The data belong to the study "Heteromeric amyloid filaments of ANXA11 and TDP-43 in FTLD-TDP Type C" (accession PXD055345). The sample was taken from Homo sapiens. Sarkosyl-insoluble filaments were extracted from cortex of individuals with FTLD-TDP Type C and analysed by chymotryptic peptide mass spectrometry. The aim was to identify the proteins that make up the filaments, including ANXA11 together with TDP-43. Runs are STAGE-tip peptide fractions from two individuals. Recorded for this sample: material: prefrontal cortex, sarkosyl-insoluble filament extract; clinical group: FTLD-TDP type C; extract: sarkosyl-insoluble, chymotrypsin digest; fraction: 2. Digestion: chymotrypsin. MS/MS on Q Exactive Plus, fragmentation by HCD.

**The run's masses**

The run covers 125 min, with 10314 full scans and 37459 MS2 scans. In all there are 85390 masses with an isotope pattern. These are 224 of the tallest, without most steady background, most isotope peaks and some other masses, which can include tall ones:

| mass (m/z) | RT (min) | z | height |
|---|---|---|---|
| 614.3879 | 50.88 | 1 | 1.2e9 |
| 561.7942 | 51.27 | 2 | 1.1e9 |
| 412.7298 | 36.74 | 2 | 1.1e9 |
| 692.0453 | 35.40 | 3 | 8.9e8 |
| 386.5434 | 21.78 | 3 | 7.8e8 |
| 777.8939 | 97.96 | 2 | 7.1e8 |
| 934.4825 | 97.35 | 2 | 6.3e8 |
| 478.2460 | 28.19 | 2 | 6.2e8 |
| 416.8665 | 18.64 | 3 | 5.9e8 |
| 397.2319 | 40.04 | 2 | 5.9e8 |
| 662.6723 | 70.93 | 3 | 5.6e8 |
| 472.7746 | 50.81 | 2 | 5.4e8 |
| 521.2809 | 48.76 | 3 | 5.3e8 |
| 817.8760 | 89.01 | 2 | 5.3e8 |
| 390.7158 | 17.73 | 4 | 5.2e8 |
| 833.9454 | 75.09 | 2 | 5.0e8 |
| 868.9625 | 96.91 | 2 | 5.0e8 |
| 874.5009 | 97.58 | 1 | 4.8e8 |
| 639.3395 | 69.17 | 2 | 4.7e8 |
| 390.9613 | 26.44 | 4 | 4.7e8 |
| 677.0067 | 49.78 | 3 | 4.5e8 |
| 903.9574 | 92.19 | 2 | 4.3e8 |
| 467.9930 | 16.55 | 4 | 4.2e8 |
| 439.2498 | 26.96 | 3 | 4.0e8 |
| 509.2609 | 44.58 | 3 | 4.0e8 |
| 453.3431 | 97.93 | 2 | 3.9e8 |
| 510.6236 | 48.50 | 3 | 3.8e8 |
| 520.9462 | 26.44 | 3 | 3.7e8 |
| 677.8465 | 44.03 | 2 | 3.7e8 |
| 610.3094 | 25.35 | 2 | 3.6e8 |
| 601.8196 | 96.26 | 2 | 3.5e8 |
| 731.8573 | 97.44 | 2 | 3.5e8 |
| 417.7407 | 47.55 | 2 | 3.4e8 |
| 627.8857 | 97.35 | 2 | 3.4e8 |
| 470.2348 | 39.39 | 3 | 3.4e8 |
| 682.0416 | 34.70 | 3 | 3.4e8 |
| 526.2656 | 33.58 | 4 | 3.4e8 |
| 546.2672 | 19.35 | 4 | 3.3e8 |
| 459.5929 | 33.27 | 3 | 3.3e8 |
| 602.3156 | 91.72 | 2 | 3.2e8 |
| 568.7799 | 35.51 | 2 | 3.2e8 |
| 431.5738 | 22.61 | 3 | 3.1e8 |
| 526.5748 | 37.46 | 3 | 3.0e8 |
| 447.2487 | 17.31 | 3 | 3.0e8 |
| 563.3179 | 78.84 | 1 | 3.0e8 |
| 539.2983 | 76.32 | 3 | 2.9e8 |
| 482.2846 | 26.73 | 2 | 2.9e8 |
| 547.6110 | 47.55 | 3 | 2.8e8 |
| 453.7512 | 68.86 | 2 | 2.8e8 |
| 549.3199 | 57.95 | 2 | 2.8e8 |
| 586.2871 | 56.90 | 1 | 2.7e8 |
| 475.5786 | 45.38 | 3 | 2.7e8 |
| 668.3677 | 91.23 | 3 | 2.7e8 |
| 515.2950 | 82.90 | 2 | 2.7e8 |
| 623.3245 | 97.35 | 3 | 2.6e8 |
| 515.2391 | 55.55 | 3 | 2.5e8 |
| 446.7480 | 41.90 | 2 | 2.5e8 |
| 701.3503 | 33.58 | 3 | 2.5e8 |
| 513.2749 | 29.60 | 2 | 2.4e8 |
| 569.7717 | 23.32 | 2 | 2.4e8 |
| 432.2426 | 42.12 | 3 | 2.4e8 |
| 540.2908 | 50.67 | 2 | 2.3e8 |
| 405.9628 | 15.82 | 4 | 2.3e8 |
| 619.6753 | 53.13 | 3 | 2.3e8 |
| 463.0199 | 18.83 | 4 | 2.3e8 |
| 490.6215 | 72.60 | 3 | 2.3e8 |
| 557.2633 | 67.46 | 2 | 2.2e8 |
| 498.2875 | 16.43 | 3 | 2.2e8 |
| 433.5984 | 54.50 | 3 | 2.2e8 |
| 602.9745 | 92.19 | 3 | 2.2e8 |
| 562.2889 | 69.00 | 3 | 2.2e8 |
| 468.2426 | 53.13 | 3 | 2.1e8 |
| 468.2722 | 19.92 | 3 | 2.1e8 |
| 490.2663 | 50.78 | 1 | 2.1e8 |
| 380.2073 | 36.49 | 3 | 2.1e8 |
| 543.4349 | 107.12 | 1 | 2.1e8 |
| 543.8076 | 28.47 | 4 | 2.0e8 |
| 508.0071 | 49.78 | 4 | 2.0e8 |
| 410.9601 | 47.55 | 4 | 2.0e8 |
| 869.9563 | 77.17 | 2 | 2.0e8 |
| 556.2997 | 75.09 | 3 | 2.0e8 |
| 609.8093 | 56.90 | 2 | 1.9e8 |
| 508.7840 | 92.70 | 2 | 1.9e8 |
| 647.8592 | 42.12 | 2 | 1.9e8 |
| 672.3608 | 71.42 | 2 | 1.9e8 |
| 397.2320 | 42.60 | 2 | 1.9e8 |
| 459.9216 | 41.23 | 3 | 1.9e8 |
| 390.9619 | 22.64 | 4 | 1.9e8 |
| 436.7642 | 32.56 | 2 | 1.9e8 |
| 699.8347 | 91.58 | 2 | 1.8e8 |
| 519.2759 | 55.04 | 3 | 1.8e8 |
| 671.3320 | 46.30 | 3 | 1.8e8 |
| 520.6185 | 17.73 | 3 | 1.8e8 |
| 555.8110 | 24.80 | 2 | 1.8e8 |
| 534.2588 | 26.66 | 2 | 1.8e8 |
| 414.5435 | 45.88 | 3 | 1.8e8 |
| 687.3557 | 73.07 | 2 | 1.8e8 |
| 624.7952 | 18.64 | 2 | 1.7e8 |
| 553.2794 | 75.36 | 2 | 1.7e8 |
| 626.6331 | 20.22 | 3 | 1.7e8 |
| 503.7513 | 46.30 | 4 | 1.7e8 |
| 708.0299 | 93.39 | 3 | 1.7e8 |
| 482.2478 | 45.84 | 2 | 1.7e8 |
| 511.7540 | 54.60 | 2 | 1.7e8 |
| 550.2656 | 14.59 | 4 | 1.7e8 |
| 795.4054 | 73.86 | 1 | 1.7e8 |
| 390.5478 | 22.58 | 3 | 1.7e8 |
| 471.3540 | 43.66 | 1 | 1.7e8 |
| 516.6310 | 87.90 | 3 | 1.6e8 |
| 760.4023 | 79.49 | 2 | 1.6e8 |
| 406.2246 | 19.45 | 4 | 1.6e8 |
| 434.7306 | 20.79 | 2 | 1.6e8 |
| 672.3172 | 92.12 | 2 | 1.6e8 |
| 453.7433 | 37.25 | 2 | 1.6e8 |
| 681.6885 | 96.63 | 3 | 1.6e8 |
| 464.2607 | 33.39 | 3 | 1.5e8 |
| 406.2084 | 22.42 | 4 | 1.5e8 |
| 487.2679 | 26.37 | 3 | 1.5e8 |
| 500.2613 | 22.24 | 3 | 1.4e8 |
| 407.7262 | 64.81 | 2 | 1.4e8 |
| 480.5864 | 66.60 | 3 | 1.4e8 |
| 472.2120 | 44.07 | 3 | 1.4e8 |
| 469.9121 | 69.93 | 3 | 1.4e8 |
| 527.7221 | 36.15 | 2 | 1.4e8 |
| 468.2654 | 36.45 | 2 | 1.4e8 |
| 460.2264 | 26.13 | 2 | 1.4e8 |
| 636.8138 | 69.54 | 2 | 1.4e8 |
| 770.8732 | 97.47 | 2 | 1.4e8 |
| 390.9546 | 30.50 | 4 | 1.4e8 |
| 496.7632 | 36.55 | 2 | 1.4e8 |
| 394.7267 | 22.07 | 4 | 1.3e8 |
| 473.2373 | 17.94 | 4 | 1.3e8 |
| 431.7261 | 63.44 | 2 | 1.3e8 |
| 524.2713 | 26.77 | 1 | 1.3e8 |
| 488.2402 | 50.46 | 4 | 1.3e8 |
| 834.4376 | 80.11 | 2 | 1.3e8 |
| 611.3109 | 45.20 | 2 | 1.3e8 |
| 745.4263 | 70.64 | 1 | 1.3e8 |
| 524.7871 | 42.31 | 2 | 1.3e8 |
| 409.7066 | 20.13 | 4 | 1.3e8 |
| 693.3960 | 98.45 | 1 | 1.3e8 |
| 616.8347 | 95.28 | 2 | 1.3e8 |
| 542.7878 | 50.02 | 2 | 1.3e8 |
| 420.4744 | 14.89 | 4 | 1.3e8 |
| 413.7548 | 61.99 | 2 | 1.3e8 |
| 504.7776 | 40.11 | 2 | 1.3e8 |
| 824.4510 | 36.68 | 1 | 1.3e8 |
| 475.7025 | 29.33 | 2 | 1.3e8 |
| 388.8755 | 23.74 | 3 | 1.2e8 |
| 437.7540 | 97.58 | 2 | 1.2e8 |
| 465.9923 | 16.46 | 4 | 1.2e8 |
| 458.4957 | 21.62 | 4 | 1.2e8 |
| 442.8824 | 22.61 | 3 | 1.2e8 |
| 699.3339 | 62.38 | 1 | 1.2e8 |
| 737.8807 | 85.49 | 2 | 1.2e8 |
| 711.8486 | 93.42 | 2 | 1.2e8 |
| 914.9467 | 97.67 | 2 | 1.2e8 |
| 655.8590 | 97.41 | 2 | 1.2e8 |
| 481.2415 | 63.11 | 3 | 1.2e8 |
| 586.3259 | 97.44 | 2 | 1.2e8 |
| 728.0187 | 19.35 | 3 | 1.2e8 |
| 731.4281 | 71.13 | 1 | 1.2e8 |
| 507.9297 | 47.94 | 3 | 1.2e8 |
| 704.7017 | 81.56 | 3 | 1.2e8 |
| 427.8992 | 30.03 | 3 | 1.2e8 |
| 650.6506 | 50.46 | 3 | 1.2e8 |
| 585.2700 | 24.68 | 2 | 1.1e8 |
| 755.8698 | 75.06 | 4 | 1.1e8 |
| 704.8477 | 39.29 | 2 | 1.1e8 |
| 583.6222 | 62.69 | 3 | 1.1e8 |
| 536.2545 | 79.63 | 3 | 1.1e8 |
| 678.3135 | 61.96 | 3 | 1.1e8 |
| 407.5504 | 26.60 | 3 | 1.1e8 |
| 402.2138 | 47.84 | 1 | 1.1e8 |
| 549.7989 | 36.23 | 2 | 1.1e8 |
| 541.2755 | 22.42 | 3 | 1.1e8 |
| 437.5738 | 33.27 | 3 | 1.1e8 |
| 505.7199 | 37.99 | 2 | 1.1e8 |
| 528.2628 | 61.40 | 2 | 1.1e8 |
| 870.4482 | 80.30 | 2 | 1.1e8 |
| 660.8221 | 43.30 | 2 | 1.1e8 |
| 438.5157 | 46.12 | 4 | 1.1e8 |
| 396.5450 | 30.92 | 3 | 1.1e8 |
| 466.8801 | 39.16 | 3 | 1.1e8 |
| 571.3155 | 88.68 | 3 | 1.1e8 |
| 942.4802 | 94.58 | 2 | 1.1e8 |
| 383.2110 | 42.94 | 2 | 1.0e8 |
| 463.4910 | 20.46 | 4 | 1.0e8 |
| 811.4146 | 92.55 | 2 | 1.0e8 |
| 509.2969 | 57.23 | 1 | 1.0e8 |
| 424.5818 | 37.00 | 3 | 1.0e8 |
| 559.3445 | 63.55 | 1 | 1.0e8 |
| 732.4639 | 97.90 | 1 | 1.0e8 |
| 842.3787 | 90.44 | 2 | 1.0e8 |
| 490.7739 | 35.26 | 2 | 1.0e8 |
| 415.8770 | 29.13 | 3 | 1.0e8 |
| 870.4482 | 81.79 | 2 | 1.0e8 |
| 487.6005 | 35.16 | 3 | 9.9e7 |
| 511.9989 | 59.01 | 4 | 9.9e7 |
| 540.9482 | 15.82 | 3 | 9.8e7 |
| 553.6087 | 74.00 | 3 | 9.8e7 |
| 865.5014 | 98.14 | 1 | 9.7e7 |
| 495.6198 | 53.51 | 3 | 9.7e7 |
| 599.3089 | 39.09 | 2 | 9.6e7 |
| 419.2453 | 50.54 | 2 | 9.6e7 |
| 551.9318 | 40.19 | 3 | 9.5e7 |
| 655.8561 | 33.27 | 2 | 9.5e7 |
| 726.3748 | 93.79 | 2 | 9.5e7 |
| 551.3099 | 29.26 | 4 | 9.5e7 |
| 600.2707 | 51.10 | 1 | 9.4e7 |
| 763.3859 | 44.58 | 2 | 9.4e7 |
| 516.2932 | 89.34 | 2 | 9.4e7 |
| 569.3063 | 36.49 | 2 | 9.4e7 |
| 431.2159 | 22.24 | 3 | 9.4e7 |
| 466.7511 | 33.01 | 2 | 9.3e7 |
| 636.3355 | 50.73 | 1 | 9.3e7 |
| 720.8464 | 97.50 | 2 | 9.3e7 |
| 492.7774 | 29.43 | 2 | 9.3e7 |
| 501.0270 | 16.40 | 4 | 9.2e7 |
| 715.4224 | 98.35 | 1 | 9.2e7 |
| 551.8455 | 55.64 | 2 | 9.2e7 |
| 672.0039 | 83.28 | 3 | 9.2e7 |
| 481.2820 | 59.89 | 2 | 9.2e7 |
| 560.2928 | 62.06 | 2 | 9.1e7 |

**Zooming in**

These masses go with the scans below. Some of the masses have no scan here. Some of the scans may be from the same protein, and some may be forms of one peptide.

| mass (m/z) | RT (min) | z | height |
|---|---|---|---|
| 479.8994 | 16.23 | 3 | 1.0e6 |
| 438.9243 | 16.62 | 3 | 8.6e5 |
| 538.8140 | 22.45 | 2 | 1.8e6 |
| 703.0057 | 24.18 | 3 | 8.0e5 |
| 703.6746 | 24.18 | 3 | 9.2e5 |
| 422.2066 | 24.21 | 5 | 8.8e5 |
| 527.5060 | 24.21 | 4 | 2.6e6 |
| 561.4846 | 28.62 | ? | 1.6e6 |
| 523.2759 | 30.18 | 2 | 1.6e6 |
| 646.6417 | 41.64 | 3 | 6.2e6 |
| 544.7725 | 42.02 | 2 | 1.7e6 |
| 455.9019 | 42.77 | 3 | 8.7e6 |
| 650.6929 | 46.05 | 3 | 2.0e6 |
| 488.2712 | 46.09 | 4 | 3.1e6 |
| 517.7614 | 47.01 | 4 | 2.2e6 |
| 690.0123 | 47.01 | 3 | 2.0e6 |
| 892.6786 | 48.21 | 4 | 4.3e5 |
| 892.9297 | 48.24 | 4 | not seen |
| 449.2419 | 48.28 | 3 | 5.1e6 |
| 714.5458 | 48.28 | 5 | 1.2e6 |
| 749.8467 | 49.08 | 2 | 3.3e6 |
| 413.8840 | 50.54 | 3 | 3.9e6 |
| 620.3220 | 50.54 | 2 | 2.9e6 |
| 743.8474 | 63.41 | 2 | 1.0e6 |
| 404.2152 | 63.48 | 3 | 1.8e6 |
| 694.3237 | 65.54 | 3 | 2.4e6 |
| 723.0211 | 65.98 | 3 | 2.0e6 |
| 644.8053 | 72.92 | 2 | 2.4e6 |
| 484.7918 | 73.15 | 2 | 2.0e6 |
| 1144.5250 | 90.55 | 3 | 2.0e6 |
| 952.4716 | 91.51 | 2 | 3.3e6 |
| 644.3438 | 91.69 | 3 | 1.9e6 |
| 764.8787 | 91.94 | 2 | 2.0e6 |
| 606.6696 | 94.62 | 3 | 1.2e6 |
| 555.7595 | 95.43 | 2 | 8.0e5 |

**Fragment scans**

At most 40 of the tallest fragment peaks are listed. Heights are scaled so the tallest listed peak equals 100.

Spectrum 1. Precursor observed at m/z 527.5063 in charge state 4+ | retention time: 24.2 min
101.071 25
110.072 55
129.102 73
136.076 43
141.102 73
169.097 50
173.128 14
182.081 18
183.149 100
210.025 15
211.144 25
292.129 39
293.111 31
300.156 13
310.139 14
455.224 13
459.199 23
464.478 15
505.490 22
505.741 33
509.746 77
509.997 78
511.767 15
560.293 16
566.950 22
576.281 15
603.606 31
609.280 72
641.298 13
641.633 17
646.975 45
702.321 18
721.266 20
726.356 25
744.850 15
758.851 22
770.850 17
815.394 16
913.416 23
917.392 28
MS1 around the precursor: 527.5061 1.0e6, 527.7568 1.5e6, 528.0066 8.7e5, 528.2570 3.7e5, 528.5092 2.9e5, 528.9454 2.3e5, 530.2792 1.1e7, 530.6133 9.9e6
Ions assigned:
imm Q 101.07
imm H 110.07
imm Y 136.08
a2 141.10
b2 169.10
y1 182.08
int(PI-CO) 183.15
int(PI) 211.14
y2-H2O 292.13
y2-NH3 293.11
int(IGE) 300.16
y2 310.14
y7^2+ 459.20
y17^4+ 509.75
y17^4+ isotope 510.00
y15^3+ 609.28
y16^3+ 646.98
y11^2+ 702.32
y5 721.27
y12^2+ 770.85
y15^2+ 913.42
y7 917.39
Peptide call: APIGEVHKDDKPVNC(cam)HQY
Match probability: 90%
Protein: Sarcoplasmic/endoplasmic reticulum calcium ATPase 2 (ATP2A2, P16615)

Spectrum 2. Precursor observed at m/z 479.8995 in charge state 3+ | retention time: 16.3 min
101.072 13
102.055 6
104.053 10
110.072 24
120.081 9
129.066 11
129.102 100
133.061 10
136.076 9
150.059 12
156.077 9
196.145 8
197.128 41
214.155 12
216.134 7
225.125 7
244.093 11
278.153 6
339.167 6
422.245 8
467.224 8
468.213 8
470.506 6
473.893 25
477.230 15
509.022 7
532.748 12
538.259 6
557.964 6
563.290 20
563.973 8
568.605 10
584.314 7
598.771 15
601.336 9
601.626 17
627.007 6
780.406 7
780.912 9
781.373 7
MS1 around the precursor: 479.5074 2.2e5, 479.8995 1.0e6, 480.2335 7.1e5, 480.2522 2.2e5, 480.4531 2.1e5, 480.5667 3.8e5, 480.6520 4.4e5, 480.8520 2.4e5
Ions assigned:
a1 101.07
imm M 104.05
y1 150.06
a2 214.16
b2-NH3 225.13
y2 278.15
b3-H2O 339.17
b4-H2O 467.22
b4-NH3 468.21
prec-H2O^3+ 473.89
y8^2+ 477.23
y9-NH3^2+ 532.75
b5-H2O 538.26
y10^2+ 598.77
y6 781.37
Peptide call: QIDQATKQC(cam)SKM
Match probability: 90%
Protein: Mammalian ependymin-related protein 1 (EPDR1, Q9UM22)

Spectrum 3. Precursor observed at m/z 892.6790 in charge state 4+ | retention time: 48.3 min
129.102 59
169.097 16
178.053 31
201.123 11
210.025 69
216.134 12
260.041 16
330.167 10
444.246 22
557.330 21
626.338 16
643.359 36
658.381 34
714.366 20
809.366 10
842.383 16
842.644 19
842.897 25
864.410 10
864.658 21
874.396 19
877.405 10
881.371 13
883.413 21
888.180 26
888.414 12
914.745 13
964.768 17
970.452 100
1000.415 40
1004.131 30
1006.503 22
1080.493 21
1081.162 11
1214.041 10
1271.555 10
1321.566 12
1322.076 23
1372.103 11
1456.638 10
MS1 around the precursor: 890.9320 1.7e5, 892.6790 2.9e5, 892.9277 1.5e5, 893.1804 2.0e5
Ions assigned:
b2 201.12
int(DLT) 330.17
b4 444.25
b5 557.33
b6 658.38
y5 714.37
y30^4+ 842.64
y30^4+ isotope 842.90
y6 874.40
y15^2+ 877.41
prec-H2O^4+ 888.18
prec-NH3^4+ 888.41
y24^3+ 914.75
y29^3+ 1080.49
y21^2+ 1214.04
y22^2+ 1271.56
y23^2+ 1322.08
Peptide call: LSKDLTPAVTDN(deam)DEADKKAGQATEGHC(cam)PRQQW
Match probability: 70%
Close rivals: LSKDLTPAVTDNDEADKKAGQATEGHC(cam)PRQQW selected as M+1 (prob. 15%)
A deamidated peptide is hard to tell from a heavier isotope of the unmodified one.
Protein: Selenocysteine-specific elongation factor (EEFSEC, P57772)

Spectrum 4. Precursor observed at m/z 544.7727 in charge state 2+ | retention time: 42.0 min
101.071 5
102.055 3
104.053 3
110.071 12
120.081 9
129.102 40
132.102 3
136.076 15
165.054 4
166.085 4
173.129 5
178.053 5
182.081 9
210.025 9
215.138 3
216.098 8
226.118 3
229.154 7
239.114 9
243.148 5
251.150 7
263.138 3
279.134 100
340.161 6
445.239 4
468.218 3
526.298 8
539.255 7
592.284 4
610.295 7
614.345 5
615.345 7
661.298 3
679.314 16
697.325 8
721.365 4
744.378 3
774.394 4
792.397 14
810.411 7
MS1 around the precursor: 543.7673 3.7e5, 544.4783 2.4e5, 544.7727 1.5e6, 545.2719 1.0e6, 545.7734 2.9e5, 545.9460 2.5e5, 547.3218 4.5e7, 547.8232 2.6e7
Ions assigned:
imm Q 101.07
imm H 110.07
imm Y 136.08
y1 182.08
b2 239.11
y2 279.13
b3 340.16
b4 468.22
b5 539.26
b6-H2O 592.28
b6 610.30
b7-H2O 679.31
b7 697.33
b8-H2O 792.40
b8 810.41
Peptide call: THTQAASLPY
Match probability: 99%
Protein: NAD(P)H oxidoreductase RTN4IP1, mitochondrial (RTN4IP1, Q8WWV3)

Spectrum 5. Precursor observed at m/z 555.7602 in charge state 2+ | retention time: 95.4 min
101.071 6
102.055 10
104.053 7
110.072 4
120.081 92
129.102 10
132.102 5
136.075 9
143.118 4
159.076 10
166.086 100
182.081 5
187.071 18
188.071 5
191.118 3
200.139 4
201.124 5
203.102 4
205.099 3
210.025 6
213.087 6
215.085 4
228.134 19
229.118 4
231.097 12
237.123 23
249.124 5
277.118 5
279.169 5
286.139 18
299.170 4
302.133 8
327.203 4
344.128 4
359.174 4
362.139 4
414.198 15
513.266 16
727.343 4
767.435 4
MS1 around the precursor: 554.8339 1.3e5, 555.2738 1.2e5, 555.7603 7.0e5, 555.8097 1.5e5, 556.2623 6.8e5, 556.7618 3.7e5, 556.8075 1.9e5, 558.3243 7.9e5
Ions assigned:
imm Q 101.07
imm E 102.06
imm M 104.05
imm F 120.08
a2 159.08
y1 166.09
b2 187.07
int(VQ-CO) 200.14
int(TE-CO) 203.10
int(TE-H2O) 213.09
int(VQ) 228.13
int(TE) 231.10
y2 237.12
b3 286.14
int(AVQ) 299.17
int(TEA) 302.13
int(VQV) 327.20
int(MTE-H2O) 344.13
int(QVM) 359.17
int(MTE) 362.14
b4 414.20
b5 513.27
b7-H2O 727.34
Peptide call: DAVQVMTEAF
Match probability: 99%
Protein: Glutamate receptor 2 (GRIA2, P42262)

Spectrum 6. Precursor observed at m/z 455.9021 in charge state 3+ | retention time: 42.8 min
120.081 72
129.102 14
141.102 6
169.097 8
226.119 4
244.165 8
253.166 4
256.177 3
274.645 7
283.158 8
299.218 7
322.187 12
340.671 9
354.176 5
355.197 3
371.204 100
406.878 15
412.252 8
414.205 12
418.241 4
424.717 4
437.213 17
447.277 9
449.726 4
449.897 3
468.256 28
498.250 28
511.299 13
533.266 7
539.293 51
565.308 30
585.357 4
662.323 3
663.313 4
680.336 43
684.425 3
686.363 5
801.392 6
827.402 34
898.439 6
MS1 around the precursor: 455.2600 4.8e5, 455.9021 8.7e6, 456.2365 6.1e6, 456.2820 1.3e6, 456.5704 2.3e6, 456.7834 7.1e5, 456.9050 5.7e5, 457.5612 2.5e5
Ions assigned:
b2-NH3^2+ 120.08
int(PA-CO) 141.10
int(PA) 169.10
b4-NH3^2+ 226.12
b2 256.18
y4-NH3^2+ 274.65
y4^2+ 283.16
y2 322.19
y5^2+ 340.67
b3-NH3 354.18
b3 371.20
y6^2+ 414.21
y3 437.21
y7^2+ 449.73
prec-H2O^3+ 449.90
b4 468.26
y8^2+ 498.25
a5 511.30
b5 539.29
y4 565.31
y5-H2O 662.32
y5-NH3 663.31
y5 680.34
b6 686.36
b7 801.39
y6 827.40
y7 898.44
Peptide call: RVDPAFDKDRF
Match probability: 99%
Protein: Mitochondrial import inner membrane translocase subunit TIM44 (TIMM44, O43615)

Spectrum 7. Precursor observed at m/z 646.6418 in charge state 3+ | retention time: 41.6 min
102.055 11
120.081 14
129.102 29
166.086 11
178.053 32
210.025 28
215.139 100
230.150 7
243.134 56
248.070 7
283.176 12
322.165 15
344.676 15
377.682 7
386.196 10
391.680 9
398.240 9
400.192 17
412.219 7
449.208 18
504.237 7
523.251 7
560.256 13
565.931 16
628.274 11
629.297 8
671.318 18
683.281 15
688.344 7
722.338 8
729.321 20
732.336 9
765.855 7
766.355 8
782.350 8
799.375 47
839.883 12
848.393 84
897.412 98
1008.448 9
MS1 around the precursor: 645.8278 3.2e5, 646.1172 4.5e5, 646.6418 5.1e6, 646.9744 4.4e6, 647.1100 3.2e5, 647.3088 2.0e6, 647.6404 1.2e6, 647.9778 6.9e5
Ions assigned:
imm E 102.06
imm F 120.08
y1 166.09
a2 215.14
int(TK) 230.15
b2 243.13
int(SC(cam)) 248.07
int(PGK) 283.18
y7-H2O^2+ 391.68
int(PATK) 398.24
int(EPGK) 412.22
y8^2+ 449.21
y9-H2O^2+ 504.24
y15^3+ 565.93
y5 628.27
int(PGKEC(cam)V) 671.32
y6 729.32
y7-H2O 782.35
y15-NH3^2+ 839.88
y15^2+ 848.39
y8 897.41
y9-NH3 1008.45
Peptide call: LEPGKEC(cam)VQPATKSC(cam)SF
Match probability: 90%
Protein: Sarcoplasmic/endoplasmic reticulum calcium ATPase 2 (ATP2A2, P16615)

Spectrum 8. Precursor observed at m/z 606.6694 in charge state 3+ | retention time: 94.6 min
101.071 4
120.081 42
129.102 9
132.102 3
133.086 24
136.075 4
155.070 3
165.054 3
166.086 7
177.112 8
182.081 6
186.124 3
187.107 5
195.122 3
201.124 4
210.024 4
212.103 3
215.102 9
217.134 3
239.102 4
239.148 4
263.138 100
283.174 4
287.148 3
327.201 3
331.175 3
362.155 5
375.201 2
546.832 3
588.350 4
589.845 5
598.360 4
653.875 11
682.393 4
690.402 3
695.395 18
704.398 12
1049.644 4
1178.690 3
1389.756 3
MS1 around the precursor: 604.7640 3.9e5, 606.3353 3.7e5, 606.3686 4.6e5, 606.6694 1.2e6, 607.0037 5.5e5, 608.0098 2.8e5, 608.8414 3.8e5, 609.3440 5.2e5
Ions assigned:
imm Q 101.07
imm F 120.08
y1 166.09
int(GK) 186.12
a2 187.11
b2 215.10
y2 263.14
b11^2+ 589.85
b12^2+ 653.88
b13-H2O^2+ 695.40
b13^2+ 704.40
b10 1049.64
b11 1178.69
Peptide call: VDAGKIRPVIEQTFPF selected as M+1
Match probability: 90%
Protein: NAD(P)H oxidoreductase RTN4IP1, mitochondrial (RTN4IP1, Q8WWV3)

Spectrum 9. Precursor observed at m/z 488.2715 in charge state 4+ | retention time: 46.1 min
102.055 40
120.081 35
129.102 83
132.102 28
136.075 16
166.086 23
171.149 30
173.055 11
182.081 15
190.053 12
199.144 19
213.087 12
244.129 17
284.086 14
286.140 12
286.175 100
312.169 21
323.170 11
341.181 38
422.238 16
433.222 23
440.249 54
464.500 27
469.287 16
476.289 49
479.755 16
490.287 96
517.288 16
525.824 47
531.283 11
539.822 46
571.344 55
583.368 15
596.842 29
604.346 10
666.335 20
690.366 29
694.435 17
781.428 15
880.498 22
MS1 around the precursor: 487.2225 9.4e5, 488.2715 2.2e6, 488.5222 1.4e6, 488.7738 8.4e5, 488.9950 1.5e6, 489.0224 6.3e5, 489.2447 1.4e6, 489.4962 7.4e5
Ions assigned:
imm E 102.06
y1 132.10
a2 171.15
int(GD) 173.06
b2 199.14
int(DP) 213.09
int(DK) 244.13
int(GEV) 286.14
y5^2+ 286.18
int(PDK) 341.18
b12^3+ 422.24
int(PDKV) 440.25
b4 469.29
b9^2+ 490.29
b10^2+ 539.82
y5 571.34
b11^2+ 604.35
b13^2+ 690.37
b6 694.44
b8 880.50
Peptide call: VVRNPKGEVVEGDPDKVL
Match probability: 99%
Protein: Mitochondrial import inner membrane translocase subunit TIM44 (TIMM44, O43615)

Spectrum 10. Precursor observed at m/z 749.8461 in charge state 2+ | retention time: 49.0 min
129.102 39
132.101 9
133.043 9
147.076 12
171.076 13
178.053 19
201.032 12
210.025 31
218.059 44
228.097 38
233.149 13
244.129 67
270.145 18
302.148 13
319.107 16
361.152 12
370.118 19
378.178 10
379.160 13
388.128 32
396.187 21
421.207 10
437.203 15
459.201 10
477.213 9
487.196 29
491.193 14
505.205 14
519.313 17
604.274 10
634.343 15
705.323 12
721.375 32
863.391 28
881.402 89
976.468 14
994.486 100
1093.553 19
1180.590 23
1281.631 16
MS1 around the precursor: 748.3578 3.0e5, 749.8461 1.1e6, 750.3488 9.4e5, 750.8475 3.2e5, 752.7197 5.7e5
Ions assigned:
y1 132.10
imm C(cam) 133.04
b2 218.06
y2 233.15
int(DK) 244.13
b3 319.11
int(IC(cam)S) 361.15
b4-H2O 388.13
a5 477.21
b5-H2O 487.20
int(C(cam)SDK) 491.19
b5 505.21
y5 519.31
y6 634.34
y7 721.38
y8-H2O 863.39
y8 881.40
y9-H2O 976.47
y9 994.49
y10 1093.55
y11 1180.59
y12 1281.63
Peptide call: GC(cam)TSVIC(cam)SDKTGTL
Match probability: 99%
Protein: Sarcoplasmic/endoplasmic reticulum calcium ATPase 2 (ATP2A2, P16615) (or a close relative)

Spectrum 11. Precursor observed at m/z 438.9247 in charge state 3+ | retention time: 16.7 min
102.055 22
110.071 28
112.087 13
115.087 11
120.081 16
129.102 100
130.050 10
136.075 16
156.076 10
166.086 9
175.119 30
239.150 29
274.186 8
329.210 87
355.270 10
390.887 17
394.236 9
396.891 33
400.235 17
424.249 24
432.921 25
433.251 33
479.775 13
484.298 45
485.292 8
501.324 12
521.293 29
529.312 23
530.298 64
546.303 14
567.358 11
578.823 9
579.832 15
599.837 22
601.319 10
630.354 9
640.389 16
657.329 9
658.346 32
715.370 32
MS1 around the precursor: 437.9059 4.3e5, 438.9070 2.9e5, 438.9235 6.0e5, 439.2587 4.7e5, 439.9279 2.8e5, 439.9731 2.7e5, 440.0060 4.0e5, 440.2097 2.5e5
Ions assigned:
imm E 102.06
imm R-NH3 112.09
b2-NH3^2+ 120.08
y1 175.12
b2-NH3 239.15
y2 274.19
y6^2+ 329.21
prec-H2O^3+ 432.92
prec-NH3^3+ 433.25
y9^2+ 479.78
y4-NH3 484.30
y4 501.32
b10^2+ 521.29
b5 529.31
y10^2+ 530.30
y11-NH3^2+ 599.84
a6 630.35
y6-NH3 640.39
b6 658.35
b7 715.37
Peptide call: VRTTAEGVARVR
Match probability: 99%
Protein: Glutamate receptor 2 (GRIA2, P42262)

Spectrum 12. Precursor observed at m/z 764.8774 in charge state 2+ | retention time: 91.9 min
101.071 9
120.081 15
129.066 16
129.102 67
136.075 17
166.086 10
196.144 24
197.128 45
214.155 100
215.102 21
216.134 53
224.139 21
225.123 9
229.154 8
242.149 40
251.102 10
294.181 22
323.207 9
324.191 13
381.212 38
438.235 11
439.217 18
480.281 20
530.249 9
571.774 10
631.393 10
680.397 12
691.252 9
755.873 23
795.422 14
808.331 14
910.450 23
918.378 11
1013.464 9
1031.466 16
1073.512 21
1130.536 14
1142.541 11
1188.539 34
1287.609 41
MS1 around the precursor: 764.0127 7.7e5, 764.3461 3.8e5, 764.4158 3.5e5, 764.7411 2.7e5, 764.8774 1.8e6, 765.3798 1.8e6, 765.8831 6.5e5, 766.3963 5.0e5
Ions assigned:
a1 101.07
imm F 120.08
imm Y 136.08
y1 166.09
a2 214.16
int(VD) 215.10
int(SK) 216.13
b2-H2O 224.14
b2-NH3 225.12
b2 242.15
y2 294.18
b3-H2O 323.21
b3-NH3 324.19
y3 381.21
b4-H2O 438.24
b4-NH3 439.22
y4 480.28
y6 680.40
prec-H2O^2+ 755.87
y7 795.42
y8 910.45
b8-H2O 918.38
b9-H2O 1031.47
y9 1073.51
b10-H2O 1130.54
y10 1188.54
y11 1287.61
Peptide call: QIVDYDDSLVSKF
Match probability: 99%
Protein: Glutamate receptor 2 (GRIA2, P42262)

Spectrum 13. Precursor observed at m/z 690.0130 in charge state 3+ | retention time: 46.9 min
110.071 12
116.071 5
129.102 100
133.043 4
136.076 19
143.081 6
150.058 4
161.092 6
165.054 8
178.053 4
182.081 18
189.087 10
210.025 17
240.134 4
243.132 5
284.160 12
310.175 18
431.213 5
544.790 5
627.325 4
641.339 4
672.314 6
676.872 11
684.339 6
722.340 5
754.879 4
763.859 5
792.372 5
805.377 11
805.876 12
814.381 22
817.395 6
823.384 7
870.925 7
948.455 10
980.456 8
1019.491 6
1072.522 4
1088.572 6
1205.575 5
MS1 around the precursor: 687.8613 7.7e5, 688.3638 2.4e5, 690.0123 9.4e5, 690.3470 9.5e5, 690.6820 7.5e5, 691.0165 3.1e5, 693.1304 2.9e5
Ions assigned:
imm H 110.07
imm Y 136.08
a2 161.09
y1 182.08
b2 189.09
int(LE) 243.13
b3-H2O 284.16
y2 310.18
b4 431.21
y10^2+ 544.79
prec-NH3^3+ 684.34
b13^2+ 722.34
b14-H2O^2+ 763.86
b15-H2O^2+ 814.38
b7 817.40
b15^2+ 823.38
b16-H2O^2+ 870.93
b8 980.46
y10 1088.57
b11 1205.58
Peptide call: STLEEKEYPGAHTTTIKY
Match probability: 99%
Protein: Glutamate receptor 2 (GRIA2, P42262)

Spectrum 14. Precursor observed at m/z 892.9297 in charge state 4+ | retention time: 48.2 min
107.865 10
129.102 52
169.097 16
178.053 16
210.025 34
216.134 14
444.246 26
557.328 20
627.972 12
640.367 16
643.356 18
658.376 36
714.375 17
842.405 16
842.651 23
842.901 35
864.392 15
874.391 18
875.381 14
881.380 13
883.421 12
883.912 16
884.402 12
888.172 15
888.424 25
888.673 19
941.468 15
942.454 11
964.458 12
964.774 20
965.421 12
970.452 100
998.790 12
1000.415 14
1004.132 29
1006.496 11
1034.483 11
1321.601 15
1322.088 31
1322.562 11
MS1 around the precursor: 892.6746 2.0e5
Ions assigned:
int(PA) 169.10
int(SK) 216.13
b4 444.25
b5 557.33
y16^3+ 627.97
b6-H2O 640.37
b6 658.38
y5 714.38
y30^4+ 842.41
y30^4+ isotope 842.65
y30^4+ 2nd isotope 842.90
y6 874.39
y23^3+ 881.38
prec-NH3^4+ 888.17
prec-NH3^4+ isotope 888.42
prec-NH3^4+ 2nd isotope 888.67
y16^2+ 941.47
y26^3+ 970.45
y27^3+ 1004.13
y18^2+ 1034.48
y23^2+ 1321.60
Peptide call: LSKDLTPAVTDNDEADKKAGQATEGHC(cam)PRQQW selected as M+2
Match probability: 85%
Protein: Selenocysteine-specific elongation factor (EEFSEC, P57772)

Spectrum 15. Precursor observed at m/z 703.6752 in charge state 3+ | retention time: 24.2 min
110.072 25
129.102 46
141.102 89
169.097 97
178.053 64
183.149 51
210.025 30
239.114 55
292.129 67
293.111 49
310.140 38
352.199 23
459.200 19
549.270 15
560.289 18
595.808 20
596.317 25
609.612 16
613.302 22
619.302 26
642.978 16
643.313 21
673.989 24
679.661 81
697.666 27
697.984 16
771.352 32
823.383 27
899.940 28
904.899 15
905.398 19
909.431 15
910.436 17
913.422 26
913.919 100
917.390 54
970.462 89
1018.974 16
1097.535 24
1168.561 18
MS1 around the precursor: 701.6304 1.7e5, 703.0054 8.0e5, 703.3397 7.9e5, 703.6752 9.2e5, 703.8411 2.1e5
Ions assigned:
imm H 110.07
a2 141.10
b2 169.10
y2-H2O 292.13
y2-NH3 293.11
y2 310.14
y7^2+ 459.20
b11^2+ 595.81
y15-NH3^2+ 904.90
y15-NH3^2+ isotope 905.40
y15^2+ 913.42
y15^2+ isotope 913.92
y7 917.39
Peptide call: APIGEVHKDDKPVNC(cam)HQY selected as M+2
Match probability: 60%
Protein: Sarcoplasmic/endoplasmic reticulum calcium ATPase 2 (ATP2A2, P16615), if the peptide is right

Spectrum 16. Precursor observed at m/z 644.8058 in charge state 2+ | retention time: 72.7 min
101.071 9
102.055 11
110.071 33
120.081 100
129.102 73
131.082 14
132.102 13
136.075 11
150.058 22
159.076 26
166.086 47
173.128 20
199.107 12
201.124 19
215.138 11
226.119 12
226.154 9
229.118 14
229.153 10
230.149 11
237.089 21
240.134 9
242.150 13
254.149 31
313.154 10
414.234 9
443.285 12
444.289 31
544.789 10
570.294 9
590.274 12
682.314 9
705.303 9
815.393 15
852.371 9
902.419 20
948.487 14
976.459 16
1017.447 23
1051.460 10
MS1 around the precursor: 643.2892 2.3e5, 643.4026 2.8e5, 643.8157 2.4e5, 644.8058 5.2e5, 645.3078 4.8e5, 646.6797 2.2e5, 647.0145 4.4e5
Ions assigned:
imm E 102.06
imm F 120.08
a2 131.08
b2 159.08
y1 166.09
int(LD-CO) 201.12
int(TL) 215.14
int(LD) 229.12
int(TK) 230.15
b3-H2O 254.15
y2 313.15
y4 570.29
y7 815.39
y8 902.42
b10 976.46
y9 1017.45
Peptide call: GTLDSGSTKEFF
Match probability: 99%
Protein: Glutamate receptor 2 (GRIA2, P42262) (or a close relative)

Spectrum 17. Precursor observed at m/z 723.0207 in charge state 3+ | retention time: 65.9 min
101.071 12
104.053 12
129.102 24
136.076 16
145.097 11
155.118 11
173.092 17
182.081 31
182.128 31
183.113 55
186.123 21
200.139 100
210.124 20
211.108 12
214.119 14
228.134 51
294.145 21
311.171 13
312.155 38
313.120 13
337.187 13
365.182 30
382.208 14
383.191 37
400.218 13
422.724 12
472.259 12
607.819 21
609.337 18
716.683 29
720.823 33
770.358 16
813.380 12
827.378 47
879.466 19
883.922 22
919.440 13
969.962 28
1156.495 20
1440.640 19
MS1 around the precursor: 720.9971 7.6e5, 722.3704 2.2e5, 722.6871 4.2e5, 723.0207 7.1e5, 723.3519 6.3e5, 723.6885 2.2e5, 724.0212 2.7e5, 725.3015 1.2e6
Ions assigned:
a1 101.07
imm M 104.05
imm Y 136.08
int(TA-CO) 145.10
int(TA) 173.09
y1 182.08
int(NV-CO) 186.12
a2 200.14
b2-H2O 210.12
b2-NH3 211.11
int(NV) 214.12
b2 228.13
b3-H2O 311.17
b3-NH3 312.16
y2 313.12
b4-H2O 382.21
b4-NH3 383.19
b4 400.22
b6-H2O 609.34
prec-H2O^3+ 716.68
y12^2+ 720.82
y13^2+ 770.36
y6 813.38
y14^2+ 827.38
b9-H2O 879.47
y15^2+ 883.92
y16^2+ 919.44
y17^2+ 969.96
y9 1156.50
y12 1440.64
Peptide call: QVTAINVGNINNDKKDEMY selected as M+1
Match probability: 99%
Protein: Glutamate receptor 2 (GRIA2, P42262)

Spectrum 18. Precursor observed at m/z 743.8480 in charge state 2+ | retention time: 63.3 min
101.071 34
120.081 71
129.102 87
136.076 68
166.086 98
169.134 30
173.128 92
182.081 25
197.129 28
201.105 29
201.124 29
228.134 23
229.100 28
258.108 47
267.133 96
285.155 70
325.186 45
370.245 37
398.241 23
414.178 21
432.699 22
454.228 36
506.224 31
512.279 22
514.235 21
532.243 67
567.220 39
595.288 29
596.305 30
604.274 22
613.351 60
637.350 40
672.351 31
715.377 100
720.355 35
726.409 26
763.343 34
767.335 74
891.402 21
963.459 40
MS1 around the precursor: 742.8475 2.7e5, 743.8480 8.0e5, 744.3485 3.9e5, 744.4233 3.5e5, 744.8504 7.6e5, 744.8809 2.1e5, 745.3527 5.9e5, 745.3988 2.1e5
Ions assigned:
imm Q 101.07
imm F 120.08
imm Y 136.08
y1 166.09
a2 173.13
b2 201.12
y2 267.13
int(PVQ) 325.19
b7^2+ 432.70
int(PVQE) 454.23
y4-H2O 506.22
int(KDC(cam)Y) 567.22
b5 604.27
y6 720.36
b6 767.34
b8 963.46
Peptide call: TVKDC(cam)YPVQETF
Match probability: 99%
Protein: Mammalian ependymin-related protein 1 (EPDR1, Q9UM22)

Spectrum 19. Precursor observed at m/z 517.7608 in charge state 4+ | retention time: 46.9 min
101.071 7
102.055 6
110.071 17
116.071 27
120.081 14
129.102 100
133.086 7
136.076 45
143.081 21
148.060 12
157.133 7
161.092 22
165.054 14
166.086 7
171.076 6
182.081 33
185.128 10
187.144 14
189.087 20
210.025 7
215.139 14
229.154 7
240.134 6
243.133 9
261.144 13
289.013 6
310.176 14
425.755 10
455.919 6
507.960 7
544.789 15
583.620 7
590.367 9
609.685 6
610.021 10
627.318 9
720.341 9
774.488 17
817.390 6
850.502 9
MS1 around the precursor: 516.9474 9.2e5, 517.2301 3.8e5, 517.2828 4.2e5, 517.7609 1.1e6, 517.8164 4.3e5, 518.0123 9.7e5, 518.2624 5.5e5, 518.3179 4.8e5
Same neutral mass as scan 13, at another charge and at about the same time. Shared peaks include that scan's b2, b7, y1, y2 and y10^2+.
Ions assigned:
imm E 102.06
imm H 110.07
imm Y 136.08
a2 161.09
b2-H2O 171.08
y1 182.08
b2 189.09
y2 310.18
y10^2+ 544.79
y16^3+ 627.32
b7 817.39
Peptide call: STLEEKEYPGAHTTTIKY
Match probability: 90%
Protein: Glutamate receptor 2 (GRIA2, P42262)

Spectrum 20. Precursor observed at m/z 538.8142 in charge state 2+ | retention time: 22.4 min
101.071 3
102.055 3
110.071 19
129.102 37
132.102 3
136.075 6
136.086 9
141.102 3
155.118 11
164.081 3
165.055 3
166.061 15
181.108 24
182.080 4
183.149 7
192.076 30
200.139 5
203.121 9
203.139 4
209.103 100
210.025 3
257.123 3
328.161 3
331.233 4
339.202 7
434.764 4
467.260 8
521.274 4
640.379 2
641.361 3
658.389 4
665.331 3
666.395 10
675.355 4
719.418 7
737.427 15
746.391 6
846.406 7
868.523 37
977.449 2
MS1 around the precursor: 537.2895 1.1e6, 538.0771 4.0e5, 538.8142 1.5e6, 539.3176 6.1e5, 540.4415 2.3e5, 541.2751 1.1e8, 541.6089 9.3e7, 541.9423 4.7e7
Ions assigned:
imm Q 101.07
imm H 110.07
y1 132.10
a2 181.11
int(AK) 200.14
y2 203.14
b2 209.10
int(QQ) 257.12
int(QQA) 328.16
y3 331.23
int(PIQ) 339.20
y8^2+ 434.76
int(PIQQ) 467.26
y6-NH3 641.36
y6 658.39
int(PIQQAK) 666.40
b6 675.36
b7 746.39
y8 868.52
Peptide call: AHPIQQAKAL
Match probability: 99%
Protein: Mitochondrial import inner membrane translocase subunit TIM44 (TIMM44, O43615)

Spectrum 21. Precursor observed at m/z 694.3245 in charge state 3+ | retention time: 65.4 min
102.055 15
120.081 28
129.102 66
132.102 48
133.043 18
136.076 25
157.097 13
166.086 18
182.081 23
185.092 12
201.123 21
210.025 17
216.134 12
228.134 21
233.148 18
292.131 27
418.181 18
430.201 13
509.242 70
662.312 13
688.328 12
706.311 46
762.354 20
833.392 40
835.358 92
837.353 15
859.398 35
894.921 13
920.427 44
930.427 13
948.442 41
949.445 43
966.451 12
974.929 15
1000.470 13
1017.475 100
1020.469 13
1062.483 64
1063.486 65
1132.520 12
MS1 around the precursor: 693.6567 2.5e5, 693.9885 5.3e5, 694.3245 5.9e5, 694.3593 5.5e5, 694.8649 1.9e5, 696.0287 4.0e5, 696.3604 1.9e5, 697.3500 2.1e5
Ions assigned:
imm E 102.06
imm F 120.08
y1 132.10
imm C(cam) 133.04
int(PS-CO) 157.10
int(PS) 185.09
int(LN) 228.13
y2 292.13
b7^2+ 418.18
y9^2+ 509.24
b6 706.31
y6 762.35
y7 833.39
b7 835.36
y8 920.43
b8-H2O 930.43
b8 948.44
b8 isotope 949.45
y9 1017.48
b9 1062.48
b9 isotope 1063.49
Peptide call: TGREFDELNPSAQRDAC(cam)L selected as M+2
Match probability: 90%
Close rivals: TGREFDELN(deam)PSAQRDAC(cam)L selected as M+1 (prob. 5%)
A deamidated peptide is hard to tell from a heavier isotope of the unmodified one.
Protein: Sarcoplasmic/endoplasmic reticulum calcium ATPase 2 (ATP2A2, P16615)

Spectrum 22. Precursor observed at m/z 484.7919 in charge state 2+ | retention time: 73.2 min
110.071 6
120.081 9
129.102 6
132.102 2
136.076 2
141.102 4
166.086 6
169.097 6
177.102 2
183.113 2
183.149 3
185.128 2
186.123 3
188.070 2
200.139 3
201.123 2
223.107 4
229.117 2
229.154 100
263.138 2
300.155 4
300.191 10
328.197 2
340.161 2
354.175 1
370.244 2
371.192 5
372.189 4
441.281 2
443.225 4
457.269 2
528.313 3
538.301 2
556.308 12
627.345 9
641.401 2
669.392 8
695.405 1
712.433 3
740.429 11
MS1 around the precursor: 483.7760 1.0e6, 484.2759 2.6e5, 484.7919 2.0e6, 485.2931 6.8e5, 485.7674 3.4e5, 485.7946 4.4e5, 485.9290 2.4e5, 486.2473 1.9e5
Ions assigned:
y1 132.10
b2-NH3 169.10
int(IA) 185.13
b2 186.12
int(KA) 200.14
int(DI-CO) 201.12
int(DI) 229.12
y2 229.15
int(ADI) 300.16
y3 300.19
b4-H2O 354.18
int(ADIA) 371.19
b4 372.19
a6 528.31
b6-H2O 538.30
b6 556.31
a7 641.40
b7 669.39
a8 712.43
b8 740.43
Peptide call: GKADIAIAPL
Match probability: 98%
Protein: Glutamate receptor 2 (GRIA2, P42262)

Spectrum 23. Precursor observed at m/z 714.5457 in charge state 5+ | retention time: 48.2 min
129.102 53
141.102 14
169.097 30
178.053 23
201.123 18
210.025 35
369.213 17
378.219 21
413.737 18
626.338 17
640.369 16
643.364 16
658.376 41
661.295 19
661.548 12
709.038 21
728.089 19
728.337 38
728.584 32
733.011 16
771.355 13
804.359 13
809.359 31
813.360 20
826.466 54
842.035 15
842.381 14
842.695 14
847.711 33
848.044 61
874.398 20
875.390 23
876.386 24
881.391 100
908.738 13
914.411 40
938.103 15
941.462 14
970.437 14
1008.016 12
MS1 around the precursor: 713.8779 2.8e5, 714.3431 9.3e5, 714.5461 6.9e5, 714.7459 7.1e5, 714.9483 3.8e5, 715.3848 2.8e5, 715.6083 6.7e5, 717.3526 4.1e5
Ions assigned:
int(PA-CO) 141.10
int(PA) 169.10
b2 201.12
b7-H2O^2+ 369.21
b7^2+ 378.22
b8^2+ 413.74
b6-H2O 640.37
b6 658.38
y19^3+ 733.01
y20^3+ 771.36
y14-H2O^2+ 804.36
y14^2+ 813.36
b8 826.47
y22^3+ 847.71
y22^3+ isotope 848.04
y6 874.40
y23^3+ 881.39
y24^3+ 914.41
y25^3+ 938.10
y16^2+ 941.46
y26^3+ 970.44
Peptide call: LSKDLTPAVTDNDEADKKAGQATEGHC(cam)PRQQW selected as M+2
Match probability: 90%
Protein: Selenocysteine-specific elongation factor (EEFSEC, P57772)

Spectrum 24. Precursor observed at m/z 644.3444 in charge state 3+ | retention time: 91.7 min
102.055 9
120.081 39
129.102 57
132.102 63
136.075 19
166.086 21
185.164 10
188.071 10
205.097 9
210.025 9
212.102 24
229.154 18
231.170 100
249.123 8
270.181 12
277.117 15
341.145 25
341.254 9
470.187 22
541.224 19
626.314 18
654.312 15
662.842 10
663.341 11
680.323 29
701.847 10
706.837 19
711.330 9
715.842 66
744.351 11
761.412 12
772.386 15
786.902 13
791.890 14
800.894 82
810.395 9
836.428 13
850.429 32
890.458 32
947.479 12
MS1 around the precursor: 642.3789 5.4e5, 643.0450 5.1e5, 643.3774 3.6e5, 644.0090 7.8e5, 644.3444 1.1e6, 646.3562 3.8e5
Ions assigned:
imm E 102.06
imm F 120.08
y1 132.10
int(PN) 212.10
y2 231.17
int(FE-CO) 249.12
int(LGV) 270.18
int(FE) 277.12
int(EPN) 341.15
int(EPNE) 470.19
int(PNEEA) 541.22
int(PNEEAL) 654.31
b11^2+ 680.32
b12-H2O^2+ 706.84
b12^2+ 715.84
b6 761.41
b13^2+ 772.39
b14-H2O^2+ 791.89
b14^2+ 800.89
b15^2+ 850.43
b7 890.46
Peptide call: KEEKVFEPNEEALGVVL selected as M+1
Match probability: 99%
Protein: Mitochondrial import inner membrane translocase subunit TIM44 (TIMM44, O43615)

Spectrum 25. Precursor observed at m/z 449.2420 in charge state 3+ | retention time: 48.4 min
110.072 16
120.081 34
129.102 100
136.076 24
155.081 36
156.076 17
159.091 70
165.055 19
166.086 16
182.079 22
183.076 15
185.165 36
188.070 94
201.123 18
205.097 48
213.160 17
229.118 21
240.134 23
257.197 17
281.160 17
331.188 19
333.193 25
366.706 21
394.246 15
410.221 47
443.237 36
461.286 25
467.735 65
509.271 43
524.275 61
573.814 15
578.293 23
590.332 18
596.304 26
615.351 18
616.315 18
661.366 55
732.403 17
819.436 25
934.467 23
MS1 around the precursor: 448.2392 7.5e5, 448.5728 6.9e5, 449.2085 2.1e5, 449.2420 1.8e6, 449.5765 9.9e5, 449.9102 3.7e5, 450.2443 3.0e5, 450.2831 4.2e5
Ions assigned:
imm W 159.09
b2-NH3 183.08
int(VL-CO) 185.17
int(LD-CO) 201.12
y1 205.10
int(VL) 213.16
int(LD) 229.12
int(KK) 257.20
b3-H2O 281.16
y5^2+ 331.19
y2 333.19
y6^2+ 366.71
b4-H2O 394.25
y7^2+ 410.22
prec-H2O^3+ 443.24
y3 461.29
y8^2+ 467.74
b5-H2O 509.27
y9^2+ 524.28
y10^2+ 573.81
y4 590.33
b6-H2O 596.30
y5 661.37
y6 732.40
y7 819.44
y8 934.47
Peptide call: QAVLDSAAEKKW
Match probability: 99%
Protein: Glutamate receptor 2 (GRIA2, P42262)

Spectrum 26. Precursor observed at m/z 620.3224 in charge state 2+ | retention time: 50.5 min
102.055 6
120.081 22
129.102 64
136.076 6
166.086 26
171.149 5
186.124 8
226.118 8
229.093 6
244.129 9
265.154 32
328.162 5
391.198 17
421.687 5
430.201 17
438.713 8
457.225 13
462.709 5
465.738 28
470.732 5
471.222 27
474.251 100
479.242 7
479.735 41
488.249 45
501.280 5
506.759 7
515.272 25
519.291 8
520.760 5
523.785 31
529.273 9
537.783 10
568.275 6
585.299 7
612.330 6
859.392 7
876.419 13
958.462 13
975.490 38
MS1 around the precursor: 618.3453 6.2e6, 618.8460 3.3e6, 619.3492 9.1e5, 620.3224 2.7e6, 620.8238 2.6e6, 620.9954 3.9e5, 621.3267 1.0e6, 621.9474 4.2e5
Ions assigned:
imm E 102.06
imm F 120.08
y1 166.09
b2-H2O 226.12
int(NN) 229.09
b2 244.13
y2 265.15
int(NNV) 328.16
b3 391.20
b7-NH3^2+ 430.20
b7^2+ 438.71
b8-H2O^2+ 479.24
b8-NH3^2+ 479.74
b8^2+ 488.25
b4-H2O 501.28
b4 519.29
b9-NH3^2+ 529.27
b9^2+ 537.78
b7-NH3 859.39
b7 876.42
b8-NH3 958.46
b8 975.49
Peptide call: KDFKENNVVF
Match probability: 99%
Protein: Mitochondrial import inner membrane translocase subunit TIM44 (TIMM44, O43615)

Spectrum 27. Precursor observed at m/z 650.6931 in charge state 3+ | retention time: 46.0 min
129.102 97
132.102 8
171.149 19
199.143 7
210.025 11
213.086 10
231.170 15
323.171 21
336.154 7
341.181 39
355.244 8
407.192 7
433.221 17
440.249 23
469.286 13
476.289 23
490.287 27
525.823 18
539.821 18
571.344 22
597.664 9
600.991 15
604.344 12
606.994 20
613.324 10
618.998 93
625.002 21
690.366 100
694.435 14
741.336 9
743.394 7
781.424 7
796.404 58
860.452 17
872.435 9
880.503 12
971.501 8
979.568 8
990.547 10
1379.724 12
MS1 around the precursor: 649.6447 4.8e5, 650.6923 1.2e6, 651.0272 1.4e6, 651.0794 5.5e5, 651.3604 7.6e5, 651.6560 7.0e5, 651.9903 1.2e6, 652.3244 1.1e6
The same neutral mass as scan 9, in a different charge state and at about the same time. Recurring here: that scan's b6, b8, b9^2+, b10^2+, b11^2+, b13^2+, y1 and y5.
Ions assigned:
y1 132.10
a2 171.15
b2 199.14
int(DP) 213.09
y2 231.17
int(PDK) 341.18
b3 355.24
int(PDKV) 440.25
b4 469.29
b9^2+ 490.29
b10^2+ 539.82
y5 571.34
b11^2+ 604.34
b13^2+ 690.37
b6 694.44
y7 743.39
b15^2+ 796.40
b16^2+ 860.45
y8 872.44
b8 880.50
y9 971.50
b9 979.57
b13 1379.72
Peptide call: VVRNPKGEVVEGDPDKVL
Match probability: 99%
Protein: Mitochondrial import inner membrane translocase subunit TIM44 (TIMM44, O43615)

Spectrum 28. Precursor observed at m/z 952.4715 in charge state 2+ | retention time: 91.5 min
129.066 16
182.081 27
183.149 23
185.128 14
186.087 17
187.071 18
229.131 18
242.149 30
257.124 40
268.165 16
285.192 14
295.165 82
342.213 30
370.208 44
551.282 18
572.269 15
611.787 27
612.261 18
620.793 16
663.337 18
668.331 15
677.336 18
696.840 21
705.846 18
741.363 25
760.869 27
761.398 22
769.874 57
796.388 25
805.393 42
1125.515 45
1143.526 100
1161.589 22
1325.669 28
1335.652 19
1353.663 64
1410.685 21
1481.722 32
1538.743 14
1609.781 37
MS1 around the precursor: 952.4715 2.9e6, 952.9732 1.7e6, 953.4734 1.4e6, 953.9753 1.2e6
Ions assigned:
int(GA) 129.07
y1 182.08
int(AL) 185.13
int(GAG) 186.09
b2 187.07
int(IGA) 242.15
int(GAGA) 257.12
int(PIG) 268.17
y2 295.17
y6 551.28
b11^2+ 572.27
b12-H2O^2+ 611.79
b7-H2O 612.26
b12^2+ 620.79
b13-H2O^2+ 668.33
b13^2+ 677.34
b14-H2O^2+ 696.84
b14^2+ 705.85
b15^2+ 741.36
b16-H2O^2+ 760.87
b16^2+ 769.87
b17-H2O^2+ 796.39
b17^2+ 805.39
b11-H2O 1125.52
b11 1143.53
y11 1161.59
a13 1325.67
b13-H2O 1335.65
b13 1353.66
b14 1410.69
b15 1481.72
b16 1538.74
b17 1609.78
Peptide call: EGEGSGLIREDPIGAGALY
Match probability: 99%
Protein: NADH-ubiquinone oxidoreductase chain 6 (MT-ND6, P03923)

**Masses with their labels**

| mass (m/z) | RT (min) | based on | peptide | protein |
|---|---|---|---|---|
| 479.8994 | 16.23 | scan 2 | QIDQATKQC(cam)SKM | EPDR1 |
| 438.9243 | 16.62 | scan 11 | VRTTAEGVARVR | GRIA2 |
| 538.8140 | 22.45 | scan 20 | AHPIQQAKAL | TIMM44 |
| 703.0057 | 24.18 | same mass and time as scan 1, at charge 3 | APIGEVHKDDKPVNC(cam)HQY | ATP2A2 |
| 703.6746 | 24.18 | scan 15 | APIGEVHKDDKPVNC(cam)HQY selected as M+2 (uncertain) | ATP2A2, if the peptide is right |
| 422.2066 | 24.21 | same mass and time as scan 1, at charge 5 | APIGEVHKDDKPVNC(cam)HQY | ATP2A2 |
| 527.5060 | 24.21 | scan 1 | APIGEVHKDDKPVNC(cam)HQY | ATP2A2 |
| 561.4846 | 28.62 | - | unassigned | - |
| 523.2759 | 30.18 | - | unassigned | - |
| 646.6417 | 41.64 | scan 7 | LEPGKEC(cam)VQPATKSC(cam)SF | ATP2A2 |
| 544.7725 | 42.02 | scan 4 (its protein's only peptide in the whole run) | THTQAASLPY | RTN4IP1 (rests on one peptide) |
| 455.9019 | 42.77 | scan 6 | RVDPAFDKDRF | TIMM44 |
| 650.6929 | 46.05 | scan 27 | VVRNPKGEVVEGDPDKVL | TIMM44 |
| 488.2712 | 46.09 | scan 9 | VVRNPKGEVVEGDPDKVL | TIMM44 |
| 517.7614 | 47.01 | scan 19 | STLEEKEYPGAHTTTIKY | GRIA2 |
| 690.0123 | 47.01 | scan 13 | STLEEKEYPGAHTTTIKY | GRIA2 |
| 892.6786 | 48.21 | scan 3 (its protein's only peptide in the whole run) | LSKDLTPAVTDN(deam)DEADKKAGQATEGHC(cam)PRQQW (uncertain) | EEFSEC (rests on one peptide) |
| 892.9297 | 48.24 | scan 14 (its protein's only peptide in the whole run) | LSKDLTPAVTDNDEADKKAGQATEGHC(cam)PRQQW selected as M+2 | EEFSEC (rests on one peptide) |
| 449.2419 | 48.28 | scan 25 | QAVLDSAAEKKW | GRIA2 |
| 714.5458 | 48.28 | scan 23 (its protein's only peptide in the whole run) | LSKDLTPAVTDNDEADKKAGQATEGHC(cam)PRQQW selected as M+2 | EEFSEC (rests on one peptide) |
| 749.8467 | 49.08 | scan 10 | GC(cam)TSVIC(cam)SDKTGTL | ATP2A2 (or a close relative) |
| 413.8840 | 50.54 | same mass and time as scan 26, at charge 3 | KDFKENNVVF | TIMM44 |
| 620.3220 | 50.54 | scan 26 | KDFKENNVVF | TIMM44 |
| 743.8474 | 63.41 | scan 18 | TVKDC(cam)YPVQETF | EPDR1 |
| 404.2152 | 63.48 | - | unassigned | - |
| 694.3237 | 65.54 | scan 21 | TGREFDELNPSAQRDAC(cam)L selected as M+2 | ATP2A2 |
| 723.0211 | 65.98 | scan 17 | QVTAINVGNINNDKKDEMY selected as M+1 | GRIA2 |
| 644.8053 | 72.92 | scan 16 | GTLDSGSTKEFF | GRIA2 (or a close relative) |
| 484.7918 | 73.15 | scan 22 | GKADIAIAPL | GRIA2 |
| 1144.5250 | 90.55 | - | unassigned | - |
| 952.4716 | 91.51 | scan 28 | EGEGSGLIREDPIGAGALY | MT-ND6 |
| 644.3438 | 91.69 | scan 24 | KEEKVFEPNEEALGVVL selected as M+1 | TIMM44 |
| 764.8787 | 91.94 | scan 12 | QIVDYDDSLVSKF | GRIA2 |
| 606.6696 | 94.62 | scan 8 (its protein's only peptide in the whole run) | VDAGKIRPVIEQTFPF selected as M+1 | RTN4IP1 (rests on one peptide) |
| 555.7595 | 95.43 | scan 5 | DAVQVMTEAF | GRIA2 |

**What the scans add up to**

- Scans 1, 7, 10 and 21: 4 peptides of Sarcoplasmic/endoplasmic reticulum calcium ATPase 2 (ATP2A2, P16615). These scans cover residues 343-356, 390-407, 653-670 and 991-1007 of its 1042 residues. 1 of the peptides could also come from a close relative. Scan 15 may belong here too.
- Scans 2 and 18: 2 peptides of Mammalian ependymin-related protein 1 (EPDR1, Q9UM22). These scans cover residues 105-116 and 168-179 of its 224 residues.
- Scans 4 and 8: 2 peptides of NAD(P)H oxidoreductase RTN4IP1, mitochondrial (RTN4IP1, Q8WWV3). These scans cover residues 174-183 and 357-372 of its 396 residues.
- Scans 5, 11, 12, 13, 16, 17, 19, 22 and 25: 8 peptides of Glutamate receptor 2 (GRIA2, P42262). These scans cover residues 162-192, 261-273, 278-295, 302-311, 491-500, 669-680 and 704-715 of its 883 residues. 1 of the peptides could also come from a close relative.
- Scans 6, 9, 20, 24, 26 and 27: 5 peptides of Mitochondrial import inner membrane translocase subunit TIM44 (TIMM44, O43615). These scans cover residues 219-235, 246-255, 305-315, 352-361 and 400-417 of its 452 residues.